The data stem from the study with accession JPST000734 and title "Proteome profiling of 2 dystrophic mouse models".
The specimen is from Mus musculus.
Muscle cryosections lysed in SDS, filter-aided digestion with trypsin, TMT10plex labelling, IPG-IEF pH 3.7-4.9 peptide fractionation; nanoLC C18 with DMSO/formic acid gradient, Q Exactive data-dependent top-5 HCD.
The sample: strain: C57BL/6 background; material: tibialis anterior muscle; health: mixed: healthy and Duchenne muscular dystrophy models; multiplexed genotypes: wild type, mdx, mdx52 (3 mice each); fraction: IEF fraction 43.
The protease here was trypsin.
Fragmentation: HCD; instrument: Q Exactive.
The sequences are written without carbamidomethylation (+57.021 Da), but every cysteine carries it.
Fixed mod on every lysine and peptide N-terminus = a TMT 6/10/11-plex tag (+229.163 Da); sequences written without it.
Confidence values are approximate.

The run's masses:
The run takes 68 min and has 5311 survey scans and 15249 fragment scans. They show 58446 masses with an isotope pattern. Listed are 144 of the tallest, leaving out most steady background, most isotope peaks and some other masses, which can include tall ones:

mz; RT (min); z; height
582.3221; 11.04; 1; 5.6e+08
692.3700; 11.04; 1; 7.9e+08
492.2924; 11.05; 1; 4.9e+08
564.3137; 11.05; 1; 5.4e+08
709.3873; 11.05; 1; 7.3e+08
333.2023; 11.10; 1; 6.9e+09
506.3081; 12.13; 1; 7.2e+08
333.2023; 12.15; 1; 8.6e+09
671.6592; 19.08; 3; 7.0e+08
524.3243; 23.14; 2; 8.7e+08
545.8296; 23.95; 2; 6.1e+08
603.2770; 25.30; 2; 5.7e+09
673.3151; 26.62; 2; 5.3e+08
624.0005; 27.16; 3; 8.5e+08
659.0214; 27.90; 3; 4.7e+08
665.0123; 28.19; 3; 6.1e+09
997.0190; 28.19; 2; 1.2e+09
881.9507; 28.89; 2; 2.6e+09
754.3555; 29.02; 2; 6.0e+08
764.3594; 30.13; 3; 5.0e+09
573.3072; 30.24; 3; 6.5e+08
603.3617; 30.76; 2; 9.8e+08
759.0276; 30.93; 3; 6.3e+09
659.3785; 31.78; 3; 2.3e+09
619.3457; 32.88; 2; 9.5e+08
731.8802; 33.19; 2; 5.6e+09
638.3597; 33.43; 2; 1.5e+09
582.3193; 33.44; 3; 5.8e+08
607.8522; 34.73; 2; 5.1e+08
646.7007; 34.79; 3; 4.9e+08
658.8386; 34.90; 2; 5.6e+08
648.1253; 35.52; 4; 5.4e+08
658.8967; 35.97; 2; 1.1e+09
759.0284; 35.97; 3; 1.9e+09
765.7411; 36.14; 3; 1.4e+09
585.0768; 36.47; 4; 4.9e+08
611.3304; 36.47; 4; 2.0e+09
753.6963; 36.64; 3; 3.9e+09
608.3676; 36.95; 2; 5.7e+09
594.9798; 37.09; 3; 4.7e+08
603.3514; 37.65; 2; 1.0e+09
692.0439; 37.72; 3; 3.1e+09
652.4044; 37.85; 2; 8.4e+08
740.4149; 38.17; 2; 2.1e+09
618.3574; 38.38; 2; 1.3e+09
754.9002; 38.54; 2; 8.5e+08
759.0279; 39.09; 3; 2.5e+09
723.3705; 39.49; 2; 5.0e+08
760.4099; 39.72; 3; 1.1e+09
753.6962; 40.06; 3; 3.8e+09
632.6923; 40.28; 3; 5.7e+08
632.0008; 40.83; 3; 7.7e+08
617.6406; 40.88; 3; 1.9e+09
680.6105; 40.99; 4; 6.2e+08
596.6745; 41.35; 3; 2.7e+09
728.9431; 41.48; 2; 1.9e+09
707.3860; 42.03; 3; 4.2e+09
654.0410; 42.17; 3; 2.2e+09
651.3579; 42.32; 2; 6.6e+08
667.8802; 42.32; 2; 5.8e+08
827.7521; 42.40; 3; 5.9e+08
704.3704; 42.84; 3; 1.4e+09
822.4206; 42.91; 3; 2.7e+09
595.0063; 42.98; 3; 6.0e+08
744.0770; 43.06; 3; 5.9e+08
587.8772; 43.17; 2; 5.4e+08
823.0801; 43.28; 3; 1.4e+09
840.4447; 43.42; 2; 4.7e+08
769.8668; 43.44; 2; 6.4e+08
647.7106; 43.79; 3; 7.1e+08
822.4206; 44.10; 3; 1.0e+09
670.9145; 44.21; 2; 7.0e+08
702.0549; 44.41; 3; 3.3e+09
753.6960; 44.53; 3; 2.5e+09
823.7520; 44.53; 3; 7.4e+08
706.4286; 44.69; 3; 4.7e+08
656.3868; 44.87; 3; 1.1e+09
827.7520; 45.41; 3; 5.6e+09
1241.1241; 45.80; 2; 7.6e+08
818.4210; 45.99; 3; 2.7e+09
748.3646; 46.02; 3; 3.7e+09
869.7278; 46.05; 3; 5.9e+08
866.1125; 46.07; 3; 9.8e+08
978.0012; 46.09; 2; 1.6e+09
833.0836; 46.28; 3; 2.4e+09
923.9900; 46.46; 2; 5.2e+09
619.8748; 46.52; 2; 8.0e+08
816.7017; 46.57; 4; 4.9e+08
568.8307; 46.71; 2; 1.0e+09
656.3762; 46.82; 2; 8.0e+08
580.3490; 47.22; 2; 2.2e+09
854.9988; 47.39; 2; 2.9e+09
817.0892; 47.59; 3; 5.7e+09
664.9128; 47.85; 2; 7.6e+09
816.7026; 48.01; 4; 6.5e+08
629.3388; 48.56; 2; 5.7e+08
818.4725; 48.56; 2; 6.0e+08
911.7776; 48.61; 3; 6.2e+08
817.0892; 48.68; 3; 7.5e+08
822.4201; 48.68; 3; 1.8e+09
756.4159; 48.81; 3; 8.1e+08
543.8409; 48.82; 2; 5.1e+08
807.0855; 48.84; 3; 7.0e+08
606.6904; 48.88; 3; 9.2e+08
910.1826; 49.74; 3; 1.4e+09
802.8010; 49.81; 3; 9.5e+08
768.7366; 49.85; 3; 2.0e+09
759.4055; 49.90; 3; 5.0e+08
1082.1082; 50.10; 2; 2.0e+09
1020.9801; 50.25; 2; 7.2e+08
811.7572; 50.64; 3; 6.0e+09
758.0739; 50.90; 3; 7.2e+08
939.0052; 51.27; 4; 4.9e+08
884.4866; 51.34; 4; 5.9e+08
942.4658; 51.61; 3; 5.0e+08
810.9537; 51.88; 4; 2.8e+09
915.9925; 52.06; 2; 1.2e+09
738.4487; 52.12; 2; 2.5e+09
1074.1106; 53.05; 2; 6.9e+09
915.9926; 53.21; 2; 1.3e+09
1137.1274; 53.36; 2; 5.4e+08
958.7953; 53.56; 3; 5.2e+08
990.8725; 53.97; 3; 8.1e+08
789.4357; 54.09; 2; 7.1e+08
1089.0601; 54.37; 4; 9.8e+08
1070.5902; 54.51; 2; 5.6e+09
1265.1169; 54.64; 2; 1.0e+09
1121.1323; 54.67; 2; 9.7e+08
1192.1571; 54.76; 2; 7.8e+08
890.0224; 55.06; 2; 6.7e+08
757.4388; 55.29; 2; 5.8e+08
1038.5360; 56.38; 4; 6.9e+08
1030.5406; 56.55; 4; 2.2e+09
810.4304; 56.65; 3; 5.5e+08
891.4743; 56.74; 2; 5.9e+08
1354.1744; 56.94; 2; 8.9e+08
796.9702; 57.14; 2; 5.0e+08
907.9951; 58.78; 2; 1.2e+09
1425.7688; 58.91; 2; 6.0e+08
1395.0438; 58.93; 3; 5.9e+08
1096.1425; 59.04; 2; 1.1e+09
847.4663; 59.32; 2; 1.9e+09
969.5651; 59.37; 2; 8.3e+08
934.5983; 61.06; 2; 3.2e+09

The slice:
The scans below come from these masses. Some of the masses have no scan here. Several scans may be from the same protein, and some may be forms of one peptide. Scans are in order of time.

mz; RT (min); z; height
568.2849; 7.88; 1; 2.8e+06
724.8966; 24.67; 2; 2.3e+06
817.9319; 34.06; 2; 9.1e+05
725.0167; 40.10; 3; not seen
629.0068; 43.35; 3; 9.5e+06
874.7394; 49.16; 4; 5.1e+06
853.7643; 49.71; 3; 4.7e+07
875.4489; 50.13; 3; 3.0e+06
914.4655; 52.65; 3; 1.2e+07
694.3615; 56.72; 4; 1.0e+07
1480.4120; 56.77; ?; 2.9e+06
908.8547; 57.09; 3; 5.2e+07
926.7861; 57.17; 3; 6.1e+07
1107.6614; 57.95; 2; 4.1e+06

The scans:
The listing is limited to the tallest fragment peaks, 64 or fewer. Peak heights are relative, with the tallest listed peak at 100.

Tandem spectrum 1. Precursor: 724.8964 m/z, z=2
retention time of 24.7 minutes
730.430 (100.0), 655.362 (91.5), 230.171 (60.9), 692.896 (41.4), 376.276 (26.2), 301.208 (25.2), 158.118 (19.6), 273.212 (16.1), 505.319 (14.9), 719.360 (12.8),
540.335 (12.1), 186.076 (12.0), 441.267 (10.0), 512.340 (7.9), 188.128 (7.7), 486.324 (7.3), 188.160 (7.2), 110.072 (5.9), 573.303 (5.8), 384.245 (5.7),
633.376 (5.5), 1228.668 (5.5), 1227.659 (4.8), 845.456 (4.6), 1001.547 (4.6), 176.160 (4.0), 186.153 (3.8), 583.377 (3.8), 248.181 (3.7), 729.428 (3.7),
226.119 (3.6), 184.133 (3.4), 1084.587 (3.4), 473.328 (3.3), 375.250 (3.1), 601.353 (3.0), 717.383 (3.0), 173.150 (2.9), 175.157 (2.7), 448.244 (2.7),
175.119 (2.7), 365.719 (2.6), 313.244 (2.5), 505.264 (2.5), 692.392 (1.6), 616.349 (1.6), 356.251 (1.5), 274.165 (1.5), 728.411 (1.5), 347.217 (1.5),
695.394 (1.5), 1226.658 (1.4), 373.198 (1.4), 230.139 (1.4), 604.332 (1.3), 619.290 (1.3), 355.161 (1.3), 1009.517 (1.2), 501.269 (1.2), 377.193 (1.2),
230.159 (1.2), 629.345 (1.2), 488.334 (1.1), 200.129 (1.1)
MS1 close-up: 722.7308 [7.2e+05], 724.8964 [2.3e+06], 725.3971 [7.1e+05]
Candidate: AM(ox)GVDPQQ(deam)K [98%]
Protein: Myozenin-1 (Myoz1, Q9JK37)
Ion assignments:
- y4, 730.430
- b5-CH4SO, 655.362
- tag ion, 230.171
- parent-CH4SO^2, 692.896
- y1, 376.276
- b1, 301.208
- a1, 273.212
- y2, 505.319
- b5, 719.360
- b4-CH4SO, 540.335
- b3-CH4SO, 441.267
- b2-CH4SO, 384.245
- y3, 633.376
- y5, 845.456
- y7, 1001.547
- y8-CH4SO, 1084.587
- b2, 448.244
- y4^2, 365.719
- b3, 505.264
- y3-NH3, 616.349
- b4, 604.332
- internal PQQ(deam), 355.161
- b8-CH4SO, 1009.517

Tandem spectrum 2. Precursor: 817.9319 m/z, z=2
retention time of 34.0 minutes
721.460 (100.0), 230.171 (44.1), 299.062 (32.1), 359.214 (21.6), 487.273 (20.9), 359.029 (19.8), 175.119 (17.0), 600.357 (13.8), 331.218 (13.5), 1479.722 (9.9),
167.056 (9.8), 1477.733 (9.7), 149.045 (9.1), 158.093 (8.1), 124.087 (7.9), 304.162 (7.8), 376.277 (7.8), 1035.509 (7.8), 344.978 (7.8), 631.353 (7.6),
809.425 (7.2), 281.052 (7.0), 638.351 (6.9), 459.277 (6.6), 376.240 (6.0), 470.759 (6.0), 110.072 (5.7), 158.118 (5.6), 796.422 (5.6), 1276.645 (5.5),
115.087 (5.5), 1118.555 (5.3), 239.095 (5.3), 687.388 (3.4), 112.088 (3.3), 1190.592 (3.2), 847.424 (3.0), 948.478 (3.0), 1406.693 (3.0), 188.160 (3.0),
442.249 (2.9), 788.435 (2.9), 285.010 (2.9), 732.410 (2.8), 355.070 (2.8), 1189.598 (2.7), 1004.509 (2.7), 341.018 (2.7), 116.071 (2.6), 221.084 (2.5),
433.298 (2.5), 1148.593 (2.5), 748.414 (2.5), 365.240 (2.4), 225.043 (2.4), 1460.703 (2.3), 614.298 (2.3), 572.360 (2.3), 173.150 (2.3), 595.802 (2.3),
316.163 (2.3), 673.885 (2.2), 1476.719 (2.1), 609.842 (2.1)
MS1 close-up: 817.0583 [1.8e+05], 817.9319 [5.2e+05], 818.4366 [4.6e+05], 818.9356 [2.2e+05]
Candidate: EQLSTSENALTGR [99%]
Protein: Aryl hydrocarbon receptor nuclear translocator (Arnt, P53762)
Ion assignments:
- tag ion, 230.171
- b1, 359.214
- b2, 487.273
- y1, 175.119
- b3, 600.357
- a1, 331.218
- y1-NH3, 158.093
- y10, 1035.509
- y6, 631.353
- parent-NH3^2, 809.425
- a2, 459.277
- y12, 1276.645
- b8, 1118.555
- b4, 687.388
- imm(R-NH3), 112.088
- b9 M+1, 1190.592
- y8, 847.424
- y9, 948.478
- b5, 788.435
- b9, 1189.598
- b7, 1004.509
- y11, 1148.593
- a3, 572.360
- y3-NH3, 316.163

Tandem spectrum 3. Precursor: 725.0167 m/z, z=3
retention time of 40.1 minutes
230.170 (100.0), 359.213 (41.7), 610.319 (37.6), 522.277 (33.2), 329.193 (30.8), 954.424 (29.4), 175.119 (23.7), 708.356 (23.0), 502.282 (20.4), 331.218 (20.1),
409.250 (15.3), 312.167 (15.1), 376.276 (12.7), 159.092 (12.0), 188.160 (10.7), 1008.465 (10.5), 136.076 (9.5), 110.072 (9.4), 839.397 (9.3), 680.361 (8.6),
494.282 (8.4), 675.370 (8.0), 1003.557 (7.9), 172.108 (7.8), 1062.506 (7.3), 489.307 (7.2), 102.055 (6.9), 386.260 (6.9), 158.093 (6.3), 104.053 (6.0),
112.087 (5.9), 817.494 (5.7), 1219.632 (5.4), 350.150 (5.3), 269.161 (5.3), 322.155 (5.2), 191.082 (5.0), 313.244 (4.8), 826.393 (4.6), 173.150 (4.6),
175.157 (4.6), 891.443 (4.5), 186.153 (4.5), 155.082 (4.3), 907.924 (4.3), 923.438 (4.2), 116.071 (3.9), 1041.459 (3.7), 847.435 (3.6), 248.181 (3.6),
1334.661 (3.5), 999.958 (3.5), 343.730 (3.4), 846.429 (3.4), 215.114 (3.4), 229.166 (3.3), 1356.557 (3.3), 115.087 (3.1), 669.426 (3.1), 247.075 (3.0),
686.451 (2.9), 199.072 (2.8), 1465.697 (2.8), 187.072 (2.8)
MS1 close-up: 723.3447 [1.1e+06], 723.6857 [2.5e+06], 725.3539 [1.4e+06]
Candidate: EYWMDSEGEMKPGR [90%]
Protein: Activated RNA polymerase II transcriptional coactivator p15 (Sub1, P11031)
Ion assignments:
- tag ion, 230.170
- b1, 359.213
- y9^2, 610.319
- b2, 522.277
- y3, 329.193
- b5, 954.424
- y1, 175.119
- b3, 708.356
- y7^2, 502.282
- a1, 331.218
- y5^2, 409.250
- y3-NH3, 312.167
- imm(W), 159.092
- imm(Y), 136.076
- b4, 839.397
- a3, 680.361
- a2, 494.282
- internal GEMK, 675.370
- y7, 1003.557
- internal MK, 489.307
- imm(E), 102.055
- y1-NH3, 158.093
- imm(M), 104.053
- imm(R-NH3), 112.087
- y5, 817.494
- y9, 1219.632
- internal YW, 350.150
- internal YW-CO, 322.155
- y12^2, 826.393
- internal PG, 155.082
- y13^2, 907.924
- b6, 1041.459
- y10, 1334.661
- y4^2, 343.730
- y2-NH3, 215.114
- b9, 1356.557
- y4-NH3, 669.426
- internal MD, 247.075
- y4, 686.451
- y11, 1465.697
- internal EG, 187.072

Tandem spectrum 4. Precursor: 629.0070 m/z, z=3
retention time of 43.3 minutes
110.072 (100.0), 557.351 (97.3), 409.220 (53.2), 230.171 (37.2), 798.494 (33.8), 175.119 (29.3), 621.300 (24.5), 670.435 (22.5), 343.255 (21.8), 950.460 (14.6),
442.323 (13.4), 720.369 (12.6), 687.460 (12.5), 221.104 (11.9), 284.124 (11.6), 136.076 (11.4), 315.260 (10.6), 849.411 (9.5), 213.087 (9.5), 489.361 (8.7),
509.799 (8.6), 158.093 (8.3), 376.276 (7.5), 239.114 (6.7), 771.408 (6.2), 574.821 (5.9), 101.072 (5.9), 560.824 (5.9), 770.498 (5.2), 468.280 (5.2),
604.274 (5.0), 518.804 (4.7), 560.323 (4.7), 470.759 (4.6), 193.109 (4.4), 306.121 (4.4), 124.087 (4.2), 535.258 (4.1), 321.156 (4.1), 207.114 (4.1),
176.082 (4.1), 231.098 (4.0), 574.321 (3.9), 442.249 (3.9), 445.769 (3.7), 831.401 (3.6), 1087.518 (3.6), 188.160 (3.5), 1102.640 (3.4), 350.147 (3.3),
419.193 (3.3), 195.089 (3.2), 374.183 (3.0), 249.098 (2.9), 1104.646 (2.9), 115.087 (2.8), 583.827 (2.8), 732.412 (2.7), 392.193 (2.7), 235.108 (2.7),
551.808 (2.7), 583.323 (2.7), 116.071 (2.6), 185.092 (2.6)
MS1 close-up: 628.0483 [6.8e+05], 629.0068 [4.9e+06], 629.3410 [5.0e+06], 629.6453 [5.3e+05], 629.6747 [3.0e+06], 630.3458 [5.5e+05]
Candidate: IVDLQHTEVPDAYR [99%]
Protein: Protein NATD1 (Natd1, Q9DBW3)
Ion assignments:
- imm(H), 110.072
- b3, 557.351
- y3, 409.220
- tag ion, 230.171
- b5, 798.494
- y1, 175.119
- y5, 621.300
- b4, 670.435
- b1, 343.255
- y8, 950.460
- b2, 442.323
- y6, 720.369
- internal HT-H2O, 221.104
- internal PDA, 284.124
- imm(Y), 136.076
- a1, 315.260
- y7, 849.411
- internal PD, 213.087
- b7-H2O^2, 509.799
- y1-NH3, 158.093
- internal HT, 239.114
- imm(Q), 101.072
- a5, 770.498
- b6^2, 468.280
- y5-NH3, 604.274
- b7^2, 518.804
- y9-H2O^2, 535.258
- y2-NH3, 321.156
- internal AY-CO, 207.114
- internal TE, 231.098
- b8-H2O^2, 574.321
- y7-H2O, 831.401
- y9, 1087.518
- b8^2 M+1, 583.827
- y3-NH3, 392.193
- internal AY, 235.108
- b8^2, 583.323
- internal PD-CO, 185.092

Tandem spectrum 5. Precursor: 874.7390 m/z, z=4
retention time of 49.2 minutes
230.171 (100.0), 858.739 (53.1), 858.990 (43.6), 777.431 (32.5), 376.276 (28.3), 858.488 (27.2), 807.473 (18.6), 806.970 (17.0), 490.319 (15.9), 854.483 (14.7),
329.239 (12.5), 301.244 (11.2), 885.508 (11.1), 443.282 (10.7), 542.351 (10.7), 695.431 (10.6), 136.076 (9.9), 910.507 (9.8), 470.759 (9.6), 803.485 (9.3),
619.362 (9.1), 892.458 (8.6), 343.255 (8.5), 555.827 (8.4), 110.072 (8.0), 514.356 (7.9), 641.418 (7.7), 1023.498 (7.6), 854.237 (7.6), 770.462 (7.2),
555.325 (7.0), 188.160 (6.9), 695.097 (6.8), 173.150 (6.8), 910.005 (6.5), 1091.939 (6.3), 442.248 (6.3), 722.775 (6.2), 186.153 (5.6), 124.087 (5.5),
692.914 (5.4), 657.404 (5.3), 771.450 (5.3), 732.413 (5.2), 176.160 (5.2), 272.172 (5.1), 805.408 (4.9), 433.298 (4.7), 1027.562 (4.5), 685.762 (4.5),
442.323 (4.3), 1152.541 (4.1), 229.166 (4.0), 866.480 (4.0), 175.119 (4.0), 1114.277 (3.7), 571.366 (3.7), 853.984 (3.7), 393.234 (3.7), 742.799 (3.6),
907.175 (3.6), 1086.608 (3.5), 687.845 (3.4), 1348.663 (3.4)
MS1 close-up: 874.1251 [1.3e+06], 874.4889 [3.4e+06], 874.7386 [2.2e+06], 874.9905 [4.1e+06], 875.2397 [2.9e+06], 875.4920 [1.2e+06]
Candidate: VNVVEQEKIDKLM(ox)IEMDGTENK isolated at M+1 [98%]
Protein: Alpha-enolase (Eno1, P17182)
Ion assignments:
- tag ion, 230.171
- parent-CH4SO^4 M+1, 858.739
- parent-CH4SO^4 M+2, 858.990
- y5, 777.431
- y1, 376.276
- parent-CH4SO^4, 858.488
- b10^2 M+1, 807.473
- b10^2, 806.970
- y2, 490.319
- b1, 329.239
- a1, 301.244
- b2, 443.282
- b3, 542.351
- b12^3 M+1, 695.431
- y3, 619.362
- y6, 892.458
- a3, 514.356
- b4, 641.418
- y7, 1023.498
- b5, 770.462
- b12^3, 695.097
- b8^2, 692.914
- b11^3, 657.404
- b7, 1027.562
- y8, 1152.541
- y16^3, 866.480
- y10-CH4SO, 1348.663

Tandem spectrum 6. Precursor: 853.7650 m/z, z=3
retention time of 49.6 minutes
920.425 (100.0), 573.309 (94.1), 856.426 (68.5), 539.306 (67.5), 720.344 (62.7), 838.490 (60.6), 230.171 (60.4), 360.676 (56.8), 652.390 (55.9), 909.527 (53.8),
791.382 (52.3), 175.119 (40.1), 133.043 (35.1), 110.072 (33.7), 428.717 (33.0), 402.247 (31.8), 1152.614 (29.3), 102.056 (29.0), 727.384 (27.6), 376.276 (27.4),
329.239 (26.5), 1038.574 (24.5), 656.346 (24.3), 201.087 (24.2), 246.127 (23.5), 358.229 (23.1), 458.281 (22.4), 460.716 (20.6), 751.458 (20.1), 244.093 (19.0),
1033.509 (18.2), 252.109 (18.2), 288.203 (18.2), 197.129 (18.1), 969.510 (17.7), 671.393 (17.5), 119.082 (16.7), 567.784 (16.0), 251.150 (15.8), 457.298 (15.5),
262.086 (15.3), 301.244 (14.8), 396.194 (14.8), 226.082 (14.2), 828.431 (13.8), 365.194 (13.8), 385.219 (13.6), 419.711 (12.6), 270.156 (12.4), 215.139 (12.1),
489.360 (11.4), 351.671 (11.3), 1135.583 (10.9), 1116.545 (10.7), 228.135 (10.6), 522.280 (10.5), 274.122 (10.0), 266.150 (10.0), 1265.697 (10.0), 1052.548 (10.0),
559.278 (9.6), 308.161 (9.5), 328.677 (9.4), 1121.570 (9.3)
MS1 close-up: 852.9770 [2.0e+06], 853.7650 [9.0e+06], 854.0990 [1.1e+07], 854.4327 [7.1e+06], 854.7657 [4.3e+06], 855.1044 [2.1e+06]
Candidate: VEDM(ox)AELTCLNEASVLHNLR [99%]
Protein: Myosin-11 (Myh11, O08638)
Ion assignments:
- b6, 920.425
- b3, 573.309
- b6-CH4SO, 856.426
- y4, 539.306
- b4, 720.344
- y7, 838.490
- tag ion, 230.171
- y5, 652.390
- y8, 909.527
- b5, 791.382
- y1, 175.119
- imm(C(cam)), 133.043
- imm(H), 110.072
- y3, 402.247
- y10, 1152.614
- imm(E), 102.056
- b5-CH4SO, 727.384
- b1, 329.239
- y9, 1038.574
- b4-CH4SO, 656.346
- internal AE, 201.087
- internal CL-CO, 246.127
- b2, 458.281
- y6, 751.458
- internal NE, 244.093
- b7, 1033.509
- internal HN, 252.109
- y2, 288.203
- internal LT-H2O, 197.129
- b7-CH4SO, 969.510
- internal LH, 251.150
- internal TC, 262.086
- a1, 301.244
- internal NE-H2O, 226.082
- internal LHN, 365.194
- y3-NH3, 385.219
- y4^2, 270.156
- internal LT, 215.139
- y10-NH3, 1135.583
- b8-H2O, 1116.545
- internal LN, 228.135
- y4-NH3, 522.280
- internal CL, 274.122
- y11, 1265.697

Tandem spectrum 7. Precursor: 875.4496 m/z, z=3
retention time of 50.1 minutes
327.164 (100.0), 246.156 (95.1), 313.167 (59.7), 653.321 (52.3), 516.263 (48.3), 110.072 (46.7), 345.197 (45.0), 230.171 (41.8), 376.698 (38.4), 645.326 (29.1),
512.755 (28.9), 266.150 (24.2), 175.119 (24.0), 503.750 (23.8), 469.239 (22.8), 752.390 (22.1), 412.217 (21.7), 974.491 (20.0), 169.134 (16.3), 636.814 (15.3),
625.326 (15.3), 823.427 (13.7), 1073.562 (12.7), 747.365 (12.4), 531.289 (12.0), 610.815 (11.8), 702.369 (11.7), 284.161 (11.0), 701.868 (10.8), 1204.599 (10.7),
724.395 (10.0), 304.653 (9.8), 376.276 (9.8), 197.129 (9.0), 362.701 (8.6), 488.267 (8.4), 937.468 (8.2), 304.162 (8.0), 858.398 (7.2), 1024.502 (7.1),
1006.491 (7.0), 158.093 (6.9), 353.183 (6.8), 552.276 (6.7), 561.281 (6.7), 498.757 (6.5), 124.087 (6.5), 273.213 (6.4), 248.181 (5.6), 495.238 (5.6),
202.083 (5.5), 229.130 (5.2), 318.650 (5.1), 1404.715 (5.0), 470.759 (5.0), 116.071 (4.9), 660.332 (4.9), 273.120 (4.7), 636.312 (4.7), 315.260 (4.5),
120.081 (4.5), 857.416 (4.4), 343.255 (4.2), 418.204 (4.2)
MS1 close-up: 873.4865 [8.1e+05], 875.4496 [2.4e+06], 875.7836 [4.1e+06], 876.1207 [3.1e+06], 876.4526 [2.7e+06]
Candidate: N(deam)GNHVANSPVSIMVVQSEIGDAR [99%]
Protein: Filamin-B (Flnb, Q80X90)
Ion assignments:
- b4^2, 327.164
- y2, 246.156
- b4, 653.321
- b3, 516.263
- imm(H), 110.072
- b1, 345.197
- tag ion, 230.171
- b5^2, 376.698
- b11-H2O^2, 645.326
- b8^2, 512.755
- y5^2, 266.150
- y1, 175.119
- b8-H2O^2, 503.750
- b7^2, 469.239
- b5, 752.390
- b6^2, 412.217
- y9, 974.491
- internal PV-CO, 169.134
- a4, 625.326
- b6, 823.427
- y10, 1073.562
- y7, 747.365
- y5, 531.289
- b10^2, 610.815
- b12-H2O^2 M+1, 702.369
- internal SPV, 284.161
- b12-H2O^2, 701.868
- y11, 1204.599
- a5, 724.395
- internal PV, 197.129
- a3, 488.267
- b7, 937.468
- y8-NH3, 858.398
- b8, 1024.502
- b8-H2O, 1006.491
- y1-NH3, 158.093
- b9-H2O^2, 552.276
- b9^2, 561.281
- internal NS, 202.083
- y2-NH3, 229.130
- b4-NH3^2, 318.650
- y13, 1404.715
- y6, 660.332
- internal ANS, 273.120
- y8-H2O, 857.416
- y4, 418.204

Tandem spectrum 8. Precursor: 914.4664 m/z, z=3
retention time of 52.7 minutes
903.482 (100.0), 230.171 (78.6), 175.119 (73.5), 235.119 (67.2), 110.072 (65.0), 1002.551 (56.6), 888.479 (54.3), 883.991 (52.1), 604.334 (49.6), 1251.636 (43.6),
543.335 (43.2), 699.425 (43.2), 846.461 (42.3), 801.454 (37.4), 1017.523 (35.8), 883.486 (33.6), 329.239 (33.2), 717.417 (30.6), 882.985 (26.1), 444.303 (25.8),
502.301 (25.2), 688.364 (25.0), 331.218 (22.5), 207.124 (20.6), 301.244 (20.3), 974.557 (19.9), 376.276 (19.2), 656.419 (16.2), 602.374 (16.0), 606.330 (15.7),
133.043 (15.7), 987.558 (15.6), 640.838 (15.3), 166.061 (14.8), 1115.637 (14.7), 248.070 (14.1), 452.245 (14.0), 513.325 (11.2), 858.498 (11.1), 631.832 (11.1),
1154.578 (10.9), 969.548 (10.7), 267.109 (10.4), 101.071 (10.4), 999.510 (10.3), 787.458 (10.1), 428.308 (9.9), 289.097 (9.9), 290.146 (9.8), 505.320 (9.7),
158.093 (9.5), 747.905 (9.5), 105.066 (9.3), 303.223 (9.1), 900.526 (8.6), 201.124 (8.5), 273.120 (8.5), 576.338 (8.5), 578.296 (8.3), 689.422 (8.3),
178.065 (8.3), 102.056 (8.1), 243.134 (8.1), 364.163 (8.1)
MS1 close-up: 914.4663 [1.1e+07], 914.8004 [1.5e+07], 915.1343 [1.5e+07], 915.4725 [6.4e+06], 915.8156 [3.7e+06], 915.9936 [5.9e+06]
Candidate: TLCLEGVLSCQPHESLGEVIDR [99%]
Protein: 5'-AMP-activated protein kinase subunit gamma-3 (Prkag3, Q8BGM7)
Ion assignments:
- b6, 903.482
- tag ion, 230.171
- y1, 175.119
- internal PH, 235.119
- imm(H), 110.072
- b7, 1002.551
- y8, 888.479
- b3, 604.334
- y11, 1251.636
- b5, 846.461
- y7, 801.454
- y9, 1017.523
- b4, 717.417
- b2, 444.303
- y4, 502.301
- y6, 688.364
- b1, 331.218
- internal PH-CO, 207.124
- a7, 974.557
- imm(C(cam)), 133.043
- b8, 1115.637
- internal SC, 248.070
- y10, 1154.578
- internal HE, 267.109
- imm(Q), 101.071
- y9-H2O, 999.510
- internal CQ, 289.097
- y2, 290.146
- y1-NH3, 158.093
- a1, 303.223
- internal LS, 201.124
- y2-NH3, 273.120
- a3, 576.338
- a4, 689.422
- imm(E), 102.056
- internal LE, 243.134
- internal PHE, 364.163

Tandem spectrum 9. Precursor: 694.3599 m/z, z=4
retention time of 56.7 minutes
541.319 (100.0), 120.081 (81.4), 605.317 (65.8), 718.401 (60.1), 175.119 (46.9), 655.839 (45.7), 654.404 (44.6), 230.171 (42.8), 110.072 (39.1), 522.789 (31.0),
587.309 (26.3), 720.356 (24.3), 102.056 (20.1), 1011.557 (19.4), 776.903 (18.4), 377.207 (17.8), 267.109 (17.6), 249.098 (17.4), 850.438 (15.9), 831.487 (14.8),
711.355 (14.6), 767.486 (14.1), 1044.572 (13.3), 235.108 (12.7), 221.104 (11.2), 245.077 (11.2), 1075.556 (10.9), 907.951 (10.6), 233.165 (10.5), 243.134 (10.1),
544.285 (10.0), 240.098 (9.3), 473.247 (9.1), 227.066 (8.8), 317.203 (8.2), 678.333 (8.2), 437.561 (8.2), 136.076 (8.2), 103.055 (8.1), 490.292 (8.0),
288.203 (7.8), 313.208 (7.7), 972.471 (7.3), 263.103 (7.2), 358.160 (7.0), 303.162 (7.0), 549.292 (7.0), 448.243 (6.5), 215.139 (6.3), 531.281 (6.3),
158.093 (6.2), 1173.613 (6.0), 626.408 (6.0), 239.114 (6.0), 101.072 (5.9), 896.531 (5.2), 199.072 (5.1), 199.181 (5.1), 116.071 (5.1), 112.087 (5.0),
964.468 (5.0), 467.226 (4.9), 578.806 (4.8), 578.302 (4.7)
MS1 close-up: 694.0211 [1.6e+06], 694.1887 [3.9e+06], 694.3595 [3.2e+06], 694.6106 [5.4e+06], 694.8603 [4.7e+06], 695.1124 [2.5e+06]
Candidate: M(ox)LDLLEDFLEHEGYKYER [99%]
Protein: Chromodomain-helicase-DNA-binding protein 4 (Chd4, Q6PDQ2)
Ion assignments:
- b3-CH4SO, 541.319
- imm(F), 120.081
- b3, 605.317
- b4, 718.401
- y1, 175.119
- y8^2, 655.839
- b4-CH4SO, 654.404
- tag ion, 230.171
- imm(H), 110.072
- y6^2, 522.789
- y7^2, 587.309
- y9^2, 720.356
- imm(E), 102.056
- b7-CH4SO, 1011.557
- y10^2, 776.903
- b1, 377.207
- internal EH, 267.109
- internal EH-H2O, 249.098
- y11^2, 850.438
- b5, 831.487
- y9-H2O^2, 711.355
- b5-CH4SO, 767.486
- y6, 1044.572
- internal DF-CO, 235.108
- internal ED, 245.077
- b7, 1075.556
- y12^2, 907.951
- internal LE, 243.134
- internal ED-H2O, 227.066
- y8^3, 437.561
- imm(Y), 136.076
- b2, 490.292
- y13^2, 972.471
- internal DF, 263.103
- internal LED, 358.160
- internal LE-CO, 215.139
- y1-NH3, 158.093
- y7, 1173.613
- internal EH-CO, 239.114
- b6-CH4SO, 896.531
- imm(R-NH3), 112.087
- y3, 467.226
- y7-H2O^2 M+1, 578.806
- y7-H2O^2, 578.302

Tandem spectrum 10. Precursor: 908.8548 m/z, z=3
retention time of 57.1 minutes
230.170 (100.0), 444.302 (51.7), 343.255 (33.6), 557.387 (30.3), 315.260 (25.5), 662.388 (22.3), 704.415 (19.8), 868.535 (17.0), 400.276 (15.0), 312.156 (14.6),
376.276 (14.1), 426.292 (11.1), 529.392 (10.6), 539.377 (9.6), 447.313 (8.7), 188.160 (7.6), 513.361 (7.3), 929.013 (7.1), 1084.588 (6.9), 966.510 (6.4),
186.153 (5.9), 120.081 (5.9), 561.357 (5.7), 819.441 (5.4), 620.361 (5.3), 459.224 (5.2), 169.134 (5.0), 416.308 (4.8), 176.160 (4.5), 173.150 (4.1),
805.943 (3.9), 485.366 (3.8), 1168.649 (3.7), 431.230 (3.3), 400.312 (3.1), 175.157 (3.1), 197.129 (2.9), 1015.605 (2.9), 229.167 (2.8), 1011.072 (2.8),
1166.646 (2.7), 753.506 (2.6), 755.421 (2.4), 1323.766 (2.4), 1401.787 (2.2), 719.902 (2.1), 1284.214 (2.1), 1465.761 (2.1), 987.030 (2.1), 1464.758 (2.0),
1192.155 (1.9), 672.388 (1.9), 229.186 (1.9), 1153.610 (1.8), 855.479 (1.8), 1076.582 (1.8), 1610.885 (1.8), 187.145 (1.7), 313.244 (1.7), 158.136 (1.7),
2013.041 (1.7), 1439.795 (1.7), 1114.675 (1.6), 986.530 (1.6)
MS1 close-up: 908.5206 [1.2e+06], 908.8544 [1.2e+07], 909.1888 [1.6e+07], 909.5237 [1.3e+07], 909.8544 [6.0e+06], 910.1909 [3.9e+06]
Candidate: ITLPVDFVTADKFDE(me)NAK [90%]
Protein: Phosphoglycerate kinase 1 (Pgk1, P09411)
Ion assignments:
- tag ion, 230.170
- b2, 444.302
- b1, 343.255
- b3, 557.387
- a1, 315.260
- y7^2, 662.388
- y4, 704.415
- b6, 868.535
- internal PVD, 312.156
- y1, 376.276
- b2-H2O, 426.292
- a3, 529.392
- b3-H2O, 539.377
- y2, 447.313
- y12^2, 929.013
- y15^2, 1084.588
- y6, 966.510
- imm(F), 120.081
- y3, 561.357
- y5, 819.441
- internal DKF, 620.361
- internal PVDF, 459.224
- internal PV-CO, 169.134
- a2, 416.308
- y10^2, 805.943
- internal PV, 197.129
- b7, 1015.605
- b14^2, 1011.072
- b5, 753.506
- y9^2, 755.421
- y7, 1323.766
- b11, 1401.787
- y8^2, 719.902
- y13^2 M+1, 987.030
- y11^2, 855.479
- y10, 1610.885
- b8, 1114.675
- y13^2, 986.530

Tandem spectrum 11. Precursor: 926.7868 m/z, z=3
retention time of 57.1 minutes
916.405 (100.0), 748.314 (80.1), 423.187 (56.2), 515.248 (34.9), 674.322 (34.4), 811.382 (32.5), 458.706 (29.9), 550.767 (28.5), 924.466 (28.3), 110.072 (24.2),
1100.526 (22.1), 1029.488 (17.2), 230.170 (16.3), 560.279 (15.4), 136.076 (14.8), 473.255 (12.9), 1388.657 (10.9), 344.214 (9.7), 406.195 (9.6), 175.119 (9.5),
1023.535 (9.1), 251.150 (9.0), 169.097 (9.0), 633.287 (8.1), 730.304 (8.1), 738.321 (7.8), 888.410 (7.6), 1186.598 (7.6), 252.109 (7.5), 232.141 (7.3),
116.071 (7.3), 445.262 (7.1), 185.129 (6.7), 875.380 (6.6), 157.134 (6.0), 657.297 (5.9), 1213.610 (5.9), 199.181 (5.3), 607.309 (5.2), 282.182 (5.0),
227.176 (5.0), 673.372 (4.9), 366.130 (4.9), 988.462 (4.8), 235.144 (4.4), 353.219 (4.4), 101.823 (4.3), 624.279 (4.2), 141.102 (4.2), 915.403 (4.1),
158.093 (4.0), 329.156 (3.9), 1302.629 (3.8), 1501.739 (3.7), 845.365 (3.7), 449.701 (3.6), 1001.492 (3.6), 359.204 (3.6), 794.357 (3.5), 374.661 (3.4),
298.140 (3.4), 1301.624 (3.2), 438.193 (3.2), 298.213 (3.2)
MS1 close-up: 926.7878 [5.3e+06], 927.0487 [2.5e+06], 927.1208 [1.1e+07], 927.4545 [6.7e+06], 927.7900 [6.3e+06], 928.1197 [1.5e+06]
Candidate: NECDPALALLSDYVLHNSNTM(ox)R [99%]
Protein: 26S proteasome non-ATPase regulatory subunit 2 (Psmd2, Q8VDM4)
Ion assignments:
- b6, 916.405
- b4, 748.314
- y6-CH4SO, 674.322
- y7-CH4SO, 811.382
- y8-CH4SO, 924.466
- imm(H), 110.072
- b8, 1100.526
- b7, 1029.488
- tag ion, 230.170
- y5-CH4SO, 560.279
- imm(Y), 136.076
- b2, 473.255
- y12-CH4SO, 1388.657
- b1, 344.214
- y7-CH4SO^2, 406.195
- y1, 175.119
- y9-CH4SO, 1023.535
- internal LH, 251.150
- internal PA, 169.097
- b3, 633.287
- b4-H2O, 730.304
- y6, 738.321
- a6, 888.410
- y10-CH4SO, 1186.598
- internal HN, 252.109
- a2, 445.262
- internal AL, 185.129
- y7, 875.380
- internal AL-CO, 157.134
- b9, 1213.610
- internal LL-CO, 199.181
- internal PAL, 282.182
- internal LL, 227.176
- internal SDY, 366.130
- y8, 988.462
- internal PALA, 353.219
- y5, 624.279
- internal PA-CO, 141.102
- y1-NH3, 158.093
- b21^2, 1302.629
- y13-CH4SO, 1501.739
- b5, 845.365
- a7, 1001.492
- y3-CH4SO, 359.204
- y11-CH4SO, 1301.624
- y7^2, 438.193
- internal LAL, 298.213

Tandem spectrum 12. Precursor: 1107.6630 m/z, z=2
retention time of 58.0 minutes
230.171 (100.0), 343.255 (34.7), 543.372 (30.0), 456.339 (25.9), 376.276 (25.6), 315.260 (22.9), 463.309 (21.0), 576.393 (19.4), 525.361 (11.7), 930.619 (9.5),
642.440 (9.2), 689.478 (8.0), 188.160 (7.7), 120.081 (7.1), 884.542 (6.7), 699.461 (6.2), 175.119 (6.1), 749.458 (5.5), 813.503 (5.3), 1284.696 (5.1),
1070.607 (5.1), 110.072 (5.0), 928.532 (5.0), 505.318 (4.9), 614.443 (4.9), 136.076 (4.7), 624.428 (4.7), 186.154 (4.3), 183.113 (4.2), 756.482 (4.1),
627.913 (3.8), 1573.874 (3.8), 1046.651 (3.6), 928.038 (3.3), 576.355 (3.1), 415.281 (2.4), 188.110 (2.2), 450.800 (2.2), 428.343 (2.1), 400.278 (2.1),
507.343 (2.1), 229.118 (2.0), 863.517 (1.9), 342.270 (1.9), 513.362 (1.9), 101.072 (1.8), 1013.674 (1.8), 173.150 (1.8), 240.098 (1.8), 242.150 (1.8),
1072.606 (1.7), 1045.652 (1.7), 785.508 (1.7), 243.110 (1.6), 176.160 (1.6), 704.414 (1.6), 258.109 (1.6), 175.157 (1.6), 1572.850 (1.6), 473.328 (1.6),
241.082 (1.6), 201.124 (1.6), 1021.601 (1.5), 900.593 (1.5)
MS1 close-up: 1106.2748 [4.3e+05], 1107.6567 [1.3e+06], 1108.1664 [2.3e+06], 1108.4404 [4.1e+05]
Candidate: ILSVGGGAGEVDLQILSK [99%]
Protein: Histamine N-methyltransferase (Hnmt, Q91VF2)
Ion assignments:
- tag ion, 230.171
- b1, 343.255
- b3, 543.372
- b2, 456.339
- y1, 376.276
- a1, 315.260
- y2, 463.309
- y3, 576.393
- b3-H2O, 525.361
- y6, 930.619
- b4, 642.440
- y4, 689.478
- b8, 884.542
- b5, 699.461
- b7, 813.503
- b12, 1284.696
- b10, 1070.607
- a4, 614.443
- b4-H2O, 624.428
- internal LS-H2O, 183.113
- b6, 756.482
- a2, 428.343
- internal EV, 229.118
- imm(Q), 101.072
- internal AGE-H2O, 240.098
- internal LQ, 242.150
- y7, 1045.652
- a7, 785.508
- internal GGGA, 243.110
- internal AGE, 258.109
- internal LS, 201.124

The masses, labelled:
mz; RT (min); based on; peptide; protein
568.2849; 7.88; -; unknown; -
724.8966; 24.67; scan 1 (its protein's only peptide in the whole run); AM(ox)GVDPQQ(deam)K; Myoz1 (rests on one peptide)
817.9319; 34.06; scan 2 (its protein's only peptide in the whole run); EQLSTSENALTGR; Arnt (rests on one peptide)
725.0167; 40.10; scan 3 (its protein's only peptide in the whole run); EYWMDSEGEMKPGR; Sub1 (rests on one peptide)
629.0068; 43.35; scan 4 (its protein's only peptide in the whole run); IVDLQHTEVPDAYR; Natd1 (rests on one peptide)
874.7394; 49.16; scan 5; VNVVEQEKIDKLM(ox)IEMDGTENK isolated at M+1; Eno1
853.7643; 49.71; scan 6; VEDM(ox)AELTCLNEASVLHNLR; Myh11
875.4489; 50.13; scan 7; N(deam)GNHVANSPVSIMVVQSEIGDAR; Flnb
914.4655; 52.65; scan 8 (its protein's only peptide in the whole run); TLCLEGVLSCQPHESLGEVIDR; Prkag3 (rests on one peptide)
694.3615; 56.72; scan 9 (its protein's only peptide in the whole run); M(ox)LDLLEDFLEHEGYKYER; Chd4 (rests on one peptide)
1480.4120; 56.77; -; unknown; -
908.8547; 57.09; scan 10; ITLPVDFVTADKFDE(me)NAK; Pgk1
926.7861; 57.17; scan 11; NECDPALALLSDYVLHNSNTM(ox)R; Psmd2
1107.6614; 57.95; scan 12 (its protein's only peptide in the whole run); ILSVGGGAGEVDLQILSK; Hnmt (rests on one peptide)